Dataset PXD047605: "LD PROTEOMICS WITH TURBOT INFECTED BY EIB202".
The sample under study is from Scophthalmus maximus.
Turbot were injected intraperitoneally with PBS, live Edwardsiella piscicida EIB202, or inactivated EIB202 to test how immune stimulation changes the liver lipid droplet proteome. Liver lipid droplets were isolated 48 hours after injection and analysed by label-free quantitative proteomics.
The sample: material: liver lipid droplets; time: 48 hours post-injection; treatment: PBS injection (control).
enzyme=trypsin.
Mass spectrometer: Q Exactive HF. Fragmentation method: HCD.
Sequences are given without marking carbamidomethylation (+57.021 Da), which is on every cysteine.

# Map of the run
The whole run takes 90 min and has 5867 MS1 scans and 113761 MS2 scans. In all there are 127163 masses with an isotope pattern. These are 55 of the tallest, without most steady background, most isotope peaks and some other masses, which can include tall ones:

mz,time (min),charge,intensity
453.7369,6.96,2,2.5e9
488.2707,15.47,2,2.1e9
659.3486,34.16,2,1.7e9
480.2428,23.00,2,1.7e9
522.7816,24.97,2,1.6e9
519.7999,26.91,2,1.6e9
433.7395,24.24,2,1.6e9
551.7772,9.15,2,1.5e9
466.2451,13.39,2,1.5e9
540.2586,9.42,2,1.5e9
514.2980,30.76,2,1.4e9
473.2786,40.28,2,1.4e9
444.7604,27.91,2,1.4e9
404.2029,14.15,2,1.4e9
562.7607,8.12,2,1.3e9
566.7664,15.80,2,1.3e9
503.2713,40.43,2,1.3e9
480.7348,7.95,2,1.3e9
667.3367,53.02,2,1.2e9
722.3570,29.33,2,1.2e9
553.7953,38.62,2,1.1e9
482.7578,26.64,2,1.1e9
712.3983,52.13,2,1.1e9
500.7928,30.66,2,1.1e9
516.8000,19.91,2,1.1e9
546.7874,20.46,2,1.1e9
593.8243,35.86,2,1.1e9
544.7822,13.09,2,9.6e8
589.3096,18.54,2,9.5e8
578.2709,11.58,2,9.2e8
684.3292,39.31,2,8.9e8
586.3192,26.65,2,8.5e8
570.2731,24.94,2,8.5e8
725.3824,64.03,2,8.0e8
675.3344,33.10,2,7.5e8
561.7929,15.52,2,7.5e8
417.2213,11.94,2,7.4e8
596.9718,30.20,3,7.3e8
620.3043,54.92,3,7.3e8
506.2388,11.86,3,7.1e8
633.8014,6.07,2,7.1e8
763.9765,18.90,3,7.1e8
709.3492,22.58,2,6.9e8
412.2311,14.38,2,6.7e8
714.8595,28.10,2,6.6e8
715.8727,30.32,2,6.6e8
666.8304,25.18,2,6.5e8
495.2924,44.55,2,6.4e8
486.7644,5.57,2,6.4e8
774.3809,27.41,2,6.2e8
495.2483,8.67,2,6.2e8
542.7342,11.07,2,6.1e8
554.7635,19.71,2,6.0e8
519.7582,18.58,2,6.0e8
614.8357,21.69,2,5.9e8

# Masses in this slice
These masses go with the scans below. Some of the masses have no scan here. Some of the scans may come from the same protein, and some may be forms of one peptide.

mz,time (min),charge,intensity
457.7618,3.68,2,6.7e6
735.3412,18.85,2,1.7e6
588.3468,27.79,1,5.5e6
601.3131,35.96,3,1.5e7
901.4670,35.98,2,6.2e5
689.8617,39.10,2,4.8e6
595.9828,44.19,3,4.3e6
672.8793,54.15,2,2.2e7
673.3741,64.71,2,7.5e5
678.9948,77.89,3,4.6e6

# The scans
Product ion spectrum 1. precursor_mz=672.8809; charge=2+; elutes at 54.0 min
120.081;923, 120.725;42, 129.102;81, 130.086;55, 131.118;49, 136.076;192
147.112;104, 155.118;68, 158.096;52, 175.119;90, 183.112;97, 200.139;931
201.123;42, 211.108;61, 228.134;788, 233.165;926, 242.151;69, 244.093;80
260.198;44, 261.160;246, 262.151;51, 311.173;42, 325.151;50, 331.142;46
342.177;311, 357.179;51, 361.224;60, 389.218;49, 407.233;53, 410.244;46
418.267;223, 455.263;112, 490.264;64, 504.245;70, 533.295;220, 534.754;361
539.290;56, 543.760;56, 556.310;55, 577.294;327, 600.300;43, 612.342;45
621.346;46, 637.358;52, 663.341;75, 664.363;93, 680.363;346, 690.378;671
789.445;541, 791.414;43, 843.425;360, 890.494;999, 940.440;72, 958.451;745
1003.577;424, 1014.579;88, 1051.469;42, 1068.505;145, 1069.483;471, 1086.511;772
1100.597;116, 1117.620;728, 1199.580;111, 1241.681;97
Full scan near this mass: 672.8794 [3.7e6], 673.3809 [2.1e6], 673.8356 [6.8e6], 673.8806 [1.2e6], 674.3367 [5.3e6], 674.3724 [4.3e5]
Candidates:
1. NLNLTVLSEVSR | 99%
Fragment matches: 175.12 (y1); 183.11 (internal TV-H2O); 200.14 (a2); 201.12 (internal TV); 211.11 (b2-NH3); 228.13 (b2); 262.15 (y2); 325.15 (b3-NH3); 342.18 (b3); 361.22 (y3); 455.26 (b4); 490.26 (y4); 556.31 (b5); 577.29 (y5); 664.36 (p-NH3²⁺); 690.38 (y6); 789.45 (y7); 890.49 (y8); 1003.58 (y9); 1100.60 (y10-NH3); 1117.62 (y10)
Looks chimeric with: FLQDYFDGTLK/2 at m/z 673.83, with 147.11 (y1); 260.20 (y2); 261.16 (b2); 389.22 (b3); 418.27 (y4); 504.25 (b4); 533.30 (y5); 680.36 (y6); 843.43 (y7); 958.45 (y8); 1086.51 (y9)

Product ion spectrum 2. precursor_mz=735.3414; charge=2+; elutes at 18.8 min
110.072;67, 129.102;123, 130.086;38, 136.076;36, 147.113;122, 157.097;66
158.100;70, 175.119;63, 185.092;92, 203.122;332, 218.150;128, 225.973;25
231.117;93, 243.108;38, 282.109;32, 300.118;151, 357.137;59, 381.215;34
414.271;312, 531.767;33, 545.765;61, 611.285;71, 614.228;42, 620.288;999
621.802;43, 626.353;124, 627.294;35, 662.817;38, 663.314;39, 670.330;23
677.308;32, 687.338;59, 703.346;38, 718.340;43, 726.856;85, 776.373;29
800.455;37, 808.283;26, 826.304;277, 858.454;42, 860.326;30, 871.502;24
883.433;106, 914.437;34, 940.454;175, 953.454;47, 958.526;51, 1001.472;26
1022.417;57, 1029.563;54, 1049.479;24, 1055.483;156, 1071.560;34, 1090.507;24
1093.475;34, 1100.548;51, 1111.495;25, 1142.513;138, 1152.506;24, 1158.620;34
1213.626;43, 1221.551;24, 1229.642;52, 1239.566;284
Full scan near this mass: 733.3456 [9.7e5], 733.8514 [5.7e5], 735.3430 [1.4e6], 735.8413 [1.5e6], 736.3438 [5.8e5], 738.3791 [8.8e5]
Candidates:
1. MVPSDGPCPDPVAK | 99%
Fragment matches: 129.10 (y1-H2O); 130.09 (y1-NH3); 147.11 (y1); 157.10 (internal PS-CO); 185.09 (internal PS); 203.12 (a2); 218.15 (y2); 231.12 (b2); 282.11 (internal PSD-H2O); 300.12 (internal PSD); 357.14 (internal PSDG); 414.27 (y4); 611.29 (y12-H2O²⁺); 614.23 (internal PSDGPC); 620.29 (y12²⁺); 626.35 (y6); 883.43 (y8); 940.45 (y9); 1055.48 (y10); 1142.51 (y11); 1221.55 (y12-H2O); 1239.57 (y12)

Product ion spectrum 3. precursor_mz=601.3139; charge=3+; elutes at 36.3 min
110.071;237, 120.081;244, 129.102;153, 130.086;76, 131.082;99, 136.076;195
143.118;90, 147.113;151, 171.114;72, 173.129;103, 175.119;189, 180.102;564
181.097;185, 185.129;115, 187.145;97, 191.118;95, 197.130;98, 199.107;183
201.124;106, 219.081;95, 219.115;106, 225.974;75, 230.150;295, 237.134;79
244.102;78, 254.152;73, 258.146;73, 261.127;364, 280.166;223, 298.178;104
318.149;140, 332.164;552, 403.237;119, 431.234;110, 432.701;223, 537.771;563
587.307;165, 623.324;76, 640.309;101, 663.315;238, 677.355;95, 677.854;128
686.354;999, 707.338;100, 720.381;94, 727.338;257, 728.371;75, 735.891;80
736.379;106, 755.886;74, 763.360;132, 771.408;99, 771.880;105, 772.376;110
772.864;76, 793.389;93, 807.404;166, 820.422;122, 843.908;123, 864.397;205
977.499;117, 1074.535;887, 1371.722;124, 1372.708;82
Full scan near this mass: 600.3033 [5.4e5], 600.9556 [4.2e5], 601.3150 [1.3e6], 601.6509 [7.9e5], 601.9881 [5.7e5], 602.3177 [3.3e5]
Candidates:
1. IM(ox)AVPTVPLHSSGFSSR | 99%
Fragment matches: 110.07 (Imm-H); 120.08 (Imm-F); 143.12 (internal AV-CO); 171.11 (internal AV); 173.13 (internal TV-CO); 175.12 (y1); 181.10 (internal PT-H2O); 197.13 (b2-CH4SO); 199.11 (internal PT); 201.12 (internal TV); 219.08 (internal M(ox)A); 261.13 (b2); 280.17 (internal VPT-H2O); 298.18 (internal VPT); 318.15 (internal M(ox)AV); 332.16 (b3); 403.24 (a4); 431.23 (b4); 432.70 (y8²⁺); 537.77 (y10²⁺); 587.31 (y11²⁺); 640.31 (y6); 677.36 (y13-H2O²⁺); 677.85 (y13-H2O²⁺ M+1); 686.35 (y13²⁺); 727.34 (y7); 735.89 (y14²⁺); 771.41 (y15²⁺); 864.40 (y8); 1074.54 (y10); 1371.72 (y13)

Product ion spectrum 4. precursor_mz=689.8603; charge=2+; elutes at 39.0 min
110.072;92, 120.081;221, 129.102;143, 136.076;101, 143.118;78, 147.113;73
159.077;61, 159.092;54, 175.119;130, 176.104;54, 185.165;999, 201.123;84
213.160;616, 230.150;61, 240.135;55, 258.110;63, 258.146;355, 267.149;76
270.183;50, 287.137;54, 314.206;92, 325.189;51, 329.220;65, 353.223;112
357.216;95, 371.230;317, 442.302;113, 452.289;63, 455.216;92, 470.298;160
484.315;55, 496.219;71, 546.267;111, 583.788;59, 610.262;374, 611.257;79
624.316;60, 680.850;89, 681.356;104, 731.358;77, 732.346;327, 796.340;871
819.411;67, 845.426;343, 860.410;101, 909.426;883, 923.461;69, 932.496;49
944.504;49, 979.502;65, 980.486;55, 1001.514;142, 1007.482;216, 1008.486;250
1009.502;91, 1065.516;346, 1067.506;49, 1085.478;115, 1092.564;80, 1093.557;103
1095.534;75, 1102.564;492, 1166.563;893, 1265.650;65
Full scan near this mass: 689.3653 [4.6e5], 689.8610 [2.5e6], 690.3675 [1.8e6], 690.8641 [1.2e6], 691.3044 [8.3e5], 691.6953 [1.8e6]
Candidates:
1. IVTGVLWNM(ox)SSR | 99%
Fragment matches: 159.08 (internal TG); 159.09 (Imm-W); 175.12 (y1); 185.17 (a2); 201.12 (internal VT); 213.16 (b2); 240.14 (internal VTG-H2O); 258.15 (internal VTG); 270.18 (internal GVL); 314.21 (b3); 353.22 (b4-H2O); 357.22 (internal VTGV); 371.23 (b4); 442.30 (a5); 452.29 (b5-H2O); 455.22 (y7²⁺); 470.30 (b5); 496.22 (y4); 546.27 (y5-CH4SO); 583.79 (y10²⁺); 610.26 (y5); 624.32 (y11-H2O²⁺); 680.85 (p-H2O²⁺); 681.36 (p-H2O²⁺ M+1); 732.35 (y6-CH4SO); 796.34 (y6); 845.43 (y7-CH4SO); 909.43 (y7); 1001.51 (y9-CH4SO); 1008.49 (y8); 1065.52 (y9); 1102.56 (y10-CH4SO); 1166.56 (y10)

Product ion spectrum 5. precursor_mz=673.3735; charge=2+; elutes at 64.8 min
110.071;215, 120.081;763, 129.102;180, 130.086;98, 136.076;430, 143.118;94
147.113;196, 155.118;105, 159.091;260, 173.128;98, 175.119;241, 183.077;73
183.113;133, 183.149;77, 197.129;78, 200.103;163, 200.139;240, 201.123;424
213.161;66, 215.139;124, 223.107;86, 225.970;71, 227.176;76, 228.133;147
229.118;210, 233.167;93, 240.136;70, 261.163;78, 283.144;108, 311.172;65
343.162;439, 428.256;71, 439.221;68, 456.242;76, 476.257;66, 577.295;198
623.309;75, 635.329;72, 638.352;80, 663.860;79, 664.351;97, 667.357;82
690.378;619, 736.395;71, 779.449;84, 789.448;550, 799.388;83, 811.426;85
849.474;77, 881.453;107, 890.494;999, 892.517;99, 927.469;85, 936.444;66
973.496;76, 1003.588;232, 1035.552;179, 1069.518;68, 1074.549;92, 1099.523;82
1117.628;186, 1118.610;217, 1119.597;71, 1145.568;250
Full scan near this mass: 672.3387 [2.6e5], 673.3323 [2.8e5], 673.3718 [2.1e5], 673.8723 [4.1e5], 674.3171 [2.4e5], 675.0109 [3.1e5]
Compared with scan 1, the neutral mass is about 0.99 Da heavier. The peaks in common include that scan's y1, y5, y6, y7, y8, y9 and y10. Shifted by that mass: scan 1's b2 to 229.12, b3 to 343.16, b4 to 456.24.
Candidates:
1. N(deam)LNLTVLSEVSR | 50%
2. NLN(deam)LTVLSEVSR | 45%
Fragment matches (best match): 175.12 (y1); 197.13 (internal LT-H2O); 200.14 (internal LN-CO); 201.12 (a2); 213.16 (internal VL); 215.14 (internal LT); 228.13 (internal LN); 229.12 (b2); 343.16 (b3); 439.22 (b4-NH3); 456.24 (b4); 577.30 (y5); 638.35 (b6-H2O); 690.38 (y6); 789.45 (y7); 890.49 (y8); 1003.59 (y9); 1117.63 (y10)

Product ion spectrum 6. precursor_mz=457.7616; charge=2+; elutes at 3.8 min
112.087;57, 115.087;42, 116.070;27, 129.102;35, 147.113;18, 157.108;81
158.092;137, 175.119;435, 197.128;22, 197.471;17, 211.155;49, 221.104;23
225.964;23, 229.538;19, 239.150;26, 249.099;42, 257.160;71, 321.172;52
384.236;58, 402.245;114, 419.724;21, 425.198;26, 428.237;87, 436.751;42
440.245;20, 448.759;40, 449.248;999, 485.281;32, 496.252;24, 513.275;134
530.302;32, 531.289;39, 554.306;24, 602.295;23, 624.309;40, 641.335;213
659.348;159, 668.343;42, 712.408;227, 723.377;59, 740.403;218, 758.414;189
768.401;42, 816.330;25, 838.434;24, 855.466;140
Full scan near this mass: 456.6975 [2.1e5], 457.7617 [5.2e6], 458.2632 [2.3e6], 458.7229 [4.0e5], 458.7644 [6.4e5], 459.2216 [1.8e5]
Candidates:
1. RVQEQVR | 99%
Fragment matches: 112.09 (Imm-R-NH3); 157.11 (y1-H2O); 158.09 (y1-NH3); 175.12 (y1); 239.15 (b2-NH3); 257.16 (y2-NH3); 321.17 (b5²⁺); 384.24 (b3); 402.25 (y3); 448.76 (p-H2O²⁺); 449.25 (p-NH3²⁺); 485.28 (a4); 496.25 (b4-NH3); 513.28 (b4); 531.29 (y4); 624.31 (b5-NH3); 641.34 (b5); 659.35 (y5); 712.41 (a6); 723.38 (b6-NH3); 740.40 (b6); 758.41 (y6)

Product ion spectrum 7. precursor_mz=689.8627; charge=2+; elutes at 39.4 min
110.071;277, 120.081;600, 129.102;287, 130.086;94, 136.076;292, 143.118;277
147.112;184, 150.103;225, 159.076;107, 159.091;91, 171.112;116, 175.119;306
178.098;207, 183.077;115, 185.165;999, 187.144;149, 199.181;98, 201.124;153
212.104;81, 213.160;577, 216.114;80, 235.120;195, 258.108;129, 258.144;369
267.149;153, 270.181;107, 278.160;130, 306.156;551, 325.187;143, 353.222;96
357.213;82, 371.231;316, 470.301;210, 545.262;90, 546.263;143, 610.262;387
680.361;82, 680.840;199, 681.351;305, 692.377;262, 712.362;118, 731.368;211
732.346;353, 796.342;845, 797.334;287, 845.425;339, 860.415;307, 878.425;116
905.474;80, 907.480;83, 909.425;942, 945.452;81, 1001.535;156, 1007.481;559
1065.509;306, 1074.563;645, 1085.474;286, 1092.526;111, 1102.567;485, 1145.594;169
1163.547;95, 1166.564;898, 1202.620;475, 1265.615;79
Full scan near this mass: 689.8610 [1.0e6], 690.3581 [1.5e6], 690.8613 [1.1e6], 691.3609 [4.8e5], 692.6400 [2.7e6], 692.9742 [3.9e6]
The same precursor as scan 4 and at about the same time. Recurring here: scan 4's b4, b5, y1, y5, y6, y7, y9 and y10.
Candidates:
1. IVTGVLWNM(ox)SSR | 99%
Fragment matches: 159.09 (Imm-W); 175.12 (y1); 185.17 (a2); 213.16 (b2); 258.14 (internal VTG); 270.18 (internal GVL); 353.22 (b4-H2O); 357.21 (internal VTGV); 371.23 (b4); 470.30 (b5); 546.26 (y5-CH4SO); 610.26 (y5); 681.35 (p-NH3²⁺); 732.35 (y6-CH4SO); 796.34 (y6); 845.43 (y7-CH4SO); 909.43 (y7); 1065.51 (y9); 1102.57 (y10-CH4SO); 1166.56 (y10)

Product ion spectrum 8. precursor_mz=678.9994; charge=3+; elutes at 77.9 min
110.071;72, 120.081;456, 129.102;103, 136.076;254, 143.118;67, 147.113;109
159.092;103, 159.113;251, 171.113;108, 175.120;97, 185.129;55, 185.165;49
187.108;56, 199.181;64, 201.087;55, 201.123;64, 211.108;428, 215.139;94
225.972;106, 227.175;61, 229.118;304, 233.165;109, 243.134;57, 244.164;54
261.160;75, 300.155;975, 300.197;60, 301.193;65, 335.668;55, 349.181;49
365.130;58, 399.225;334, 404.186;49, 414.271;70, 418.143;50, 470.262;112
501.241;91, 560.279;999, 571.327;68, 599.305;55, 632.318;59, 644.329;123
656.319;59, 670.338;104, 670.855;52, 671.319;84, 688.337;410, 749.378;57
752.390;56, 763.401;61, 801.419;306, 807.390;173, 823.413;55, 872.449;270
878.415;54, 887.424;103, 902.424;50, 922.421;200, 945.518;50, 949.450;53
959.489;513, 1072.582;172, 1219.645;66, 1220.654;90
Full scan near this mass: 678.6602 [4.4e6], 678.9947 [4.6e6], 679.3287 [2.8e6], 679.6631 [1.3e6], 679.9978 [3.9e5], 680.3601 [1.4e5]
Candidates:
1. (ac)-SVAVAEGCFLSALQPNSSR | 99%
Fragment matches: 120.08 (Imm-F); 143.12 (internal VA-CO); 171.11 (internal VA); 175.12 (y1); 185.13 (internal AL); 201.09 (internal AE); 201.12 (a2); 211.11 (b2-H2O); 229.12 (b2); 233.17 (internal FL-CO); 261.16 (internal FL); 300.16 (b3); 335.67 (y6-H2O²⁺); 349.18 (y3); 365.13 (internal GCF); 399.23 (b4); 470.26 (b5); 560.28 (y5); 599.31 (b6); 656.32 (b7); 688.34 (y6); 801.42 (y7); 959.49 (y9); 1072.58 (y10); 1219.65 (y11); 1220.65 (y11 M+1)

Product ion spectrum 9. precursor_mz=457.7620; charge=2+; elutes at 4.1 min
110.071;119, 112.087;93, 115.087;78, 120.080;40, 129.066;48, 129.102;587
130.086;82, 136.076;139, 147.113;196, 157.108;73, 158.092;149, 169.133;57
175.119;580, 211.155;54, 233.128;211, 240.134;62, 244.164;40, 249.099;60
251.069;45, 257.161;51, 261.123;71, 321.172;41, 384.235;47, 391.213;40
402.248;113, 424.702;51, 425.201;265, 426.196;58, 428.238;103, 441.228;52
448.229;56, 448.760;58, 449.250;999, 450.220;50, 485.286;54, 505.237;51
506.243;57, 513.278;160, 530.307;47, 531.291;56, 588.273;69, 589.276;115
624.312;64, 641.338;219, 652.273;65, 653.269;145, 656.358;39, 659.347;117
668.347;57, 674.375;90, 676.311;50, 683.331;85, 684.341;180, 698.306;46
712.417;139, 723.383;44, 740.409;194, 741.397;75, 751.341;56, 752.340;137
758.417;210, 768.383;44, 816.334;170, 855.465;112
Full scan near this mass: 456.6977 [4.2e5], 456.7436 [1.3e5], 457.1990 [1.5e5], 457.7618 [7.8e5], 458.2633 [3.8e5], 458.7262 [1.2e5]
Same precursor as scan 6 and at about the same time. The peaks in common include scan 6's b5, b5²⁺, b6, y1, y3, y4, y5 and y6.
Candidates:
1. RVQEQVR | 99%
Fragment matches: 112.09 (Imm-R-NH3); 157.11 (y1-H2O); 158.09 (y1-NH3); 175.12 (y1); 257.16 (y2-NH3); 321.17 (b5²⁺); 384.24 (b3); 402.25 (y3); 448.76 (p-H2O²⁺); 449.25 (p-NH3²⁺); 485.29 (a4); 513.28 (b4); 531.29 (y4); 624.31 (b5-NH3); 641.34 (b5); 659.35 (y5); 723.38 (b6-NH3); 740.41 (b6); 741.40 (y6-NH3); 758.42 (y6)

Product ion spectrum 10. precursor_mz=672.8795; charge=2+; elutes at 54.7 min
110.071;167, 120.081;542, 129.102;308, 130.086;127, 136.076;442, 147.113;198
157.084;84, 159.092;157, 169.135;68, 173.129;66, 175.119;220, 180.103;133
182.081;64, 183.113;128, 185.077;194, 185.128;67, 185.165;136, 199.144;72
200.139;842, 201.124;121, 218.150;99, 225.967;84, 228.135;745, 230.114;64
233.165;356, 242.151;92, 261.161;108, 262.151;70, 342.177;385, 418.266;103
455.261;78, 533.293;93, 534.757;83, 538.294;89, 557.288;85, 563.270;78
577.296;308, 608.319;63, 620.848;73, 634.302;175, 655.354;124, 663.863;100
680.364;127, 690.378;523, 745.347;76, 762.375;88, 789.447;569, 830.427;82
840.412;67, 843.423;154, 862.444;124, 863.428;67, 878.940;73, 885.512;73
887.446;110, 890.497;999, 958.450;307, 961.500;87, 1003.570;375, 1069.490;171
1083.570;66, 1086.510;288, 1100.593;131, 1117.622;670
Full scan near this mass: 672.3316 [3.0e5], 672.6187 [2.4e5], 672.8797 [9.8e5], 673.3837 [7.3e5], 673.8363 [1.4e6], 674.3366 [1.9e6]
The same precursor as scan 1. The peaks in common include scan 1's y1, y2, y5, y6, y7, y8, y9 and y10.
Candidates:
1. NLNLTVLSEVSR | 99%
Fragment matches: 173.13 (internal TV-CO); 175.12 (y1); 183.11 (internal TV-H2O); 200.14 (a2); 201.12 (internal TV); 228.14 (b2); 262.15 (y2); 342.18 (b3); 455.26 (b4); 538.29 (b5-H2O); 577.30 (y5); 690.38 (y6); 789.45 (y7); 890.50 (y8); 1003.57 (y9); 1100.59 (y10-NH3); 1117.62 (y10)
Looks chimeric with: FLQDYFDGTLK/2 at m/z 673.83, with 147.11 (y1); 261.16 (b2); 418.27 (y4); 533.29 (y5); 680.36 (y6); 843.42 (y7); 958.45 (y8); 1086.51 (y9)

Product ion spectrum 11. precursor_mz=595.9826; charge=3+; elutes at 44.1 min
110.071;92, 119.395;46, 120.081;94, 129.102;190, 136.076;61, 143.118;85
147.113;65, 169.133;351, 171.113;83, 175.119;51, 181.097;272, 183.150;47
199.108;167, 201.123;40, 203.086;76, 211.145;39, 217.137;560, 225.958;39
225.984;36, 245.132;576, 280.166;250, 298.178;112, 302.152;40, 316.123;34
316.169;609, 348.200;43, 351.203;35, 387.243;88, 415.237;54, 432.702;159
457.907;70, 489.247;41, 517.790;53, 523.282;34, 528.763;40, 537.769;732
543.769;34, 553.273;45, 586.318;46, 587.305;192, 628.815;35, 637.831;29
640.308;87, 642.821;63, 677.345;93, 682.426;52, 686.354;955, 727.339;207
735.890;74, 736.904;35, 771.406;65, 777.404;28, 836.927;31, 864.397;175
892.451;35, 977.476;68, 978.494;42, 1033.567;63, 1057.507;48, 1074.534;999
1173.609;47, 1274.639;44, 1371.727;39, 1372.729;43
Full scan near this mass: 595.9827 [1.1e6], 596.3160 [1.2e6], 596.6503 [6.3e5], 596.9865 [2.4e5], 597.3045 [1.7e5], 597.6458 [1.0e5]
Against scan 3, this peptide measures about 15.99 Da lighter. Shared peaks include scan 3's y8, y8²⁺, y10, y10²⁺, y11²⁺, y13²⁺, y14²⁺ and y15²⁺. Moved by the same mass: scan 3's b2 to 245.13, b3 to 316.17, b4 to 415.24.
Candidates:
1. IMAVPTVPLHSSGFSSR | 99%
Fragment matches: 110.07 (Imm-H); 120.08 (Imm-F); 143.12 (internal AV-CO); 171.11 (internal AV); 175.12 (y1); 181.10 (internal PT-H2O); 183.15 (internal PL-CO); 199.11 (internal PT); 201.12 (internal TV); 203.09 (internal MA); 211.15 (internal PL); 217.14 (a2); 245.13 (b2); 280.17 (internal VPT-H2O); 298.18 (internal VPT); 302.15 (internal MAV); 316.17 (b3); 348.20 (internal PLH); 387.24 (a4); 415.24 (b4); 432.70 (y8²⁺); 489.25 (y9²⁺); 528.76 (y10-H2O²⁺); 537.77 (y10²⁺); 553.27 (y5); 587.31 (y11²⁺); 637.83 (y12²⁺); 640.31 (y6); 677.35 (y13-H2O²⁺); 686.35 (y13²⁺); 727.34 (y7); 735.89 (y14²⁺); 771.41 (y15²⁺); 836.93 (y16²⁺); 864.40 (y8); 977.48 (y9); 1057.51 (y10-NH3); 1074.53 (y10); 1173.61 (y11); 1274.64 (y12)

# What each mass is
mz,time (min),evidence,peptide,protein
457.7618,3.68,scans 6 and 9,RVQEQVR,Putative plakophilin-3-like (A0A2U9BDK6)
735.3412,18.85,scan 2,MVPSDGPCPDPVAK,Putative plakophilin-3-like (A0A2U9BDK6)
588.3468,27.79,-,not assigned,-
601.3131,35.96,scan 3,IM(ox)AVPTVPLHSSGFSSR,Putative plakophilin-3-like (A0A2U9BDK6)
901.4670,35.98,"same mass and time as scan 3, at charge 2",IM(ox)AVPTVPLHSSGFSSR,Putative plakophilin-3-like (A0A2U9BDK6)
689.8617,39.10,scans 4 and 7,IVTGVLWNM(ox)SSR,a variant or close relative of Putative plakophilin-3-like (A0A2U9BDK6)
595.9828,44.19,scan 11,IMAVPTVPLHSSGFSSR,Putative plakophilin-3-like (A0A2U9BDK6)
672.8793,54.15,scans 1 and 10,NLNLTVLSEVSR,a variant or close relative of Putative plakophilin-3-like (A0A2U9BDK6)
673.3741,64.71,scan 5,N(deam)LNLTVLSEVSR (site uncertain),a variant or close relative of Putative plakophilin-3-like (A0A2U9BDK6)
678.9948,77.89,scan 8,(ac)-SVAVAEGCFLSALQPNSSR,Putative plakophilin-3-like (A0A2U9BDK6)

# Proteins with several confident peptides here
- Scans 1, 2, 3, 4, 5, 6, 7, 8, 9, 10 and 11: 6 peptides of Putative plakophilin-3-like (SMAX5B_003236, A0A2U9BDK6) or of its close relatives.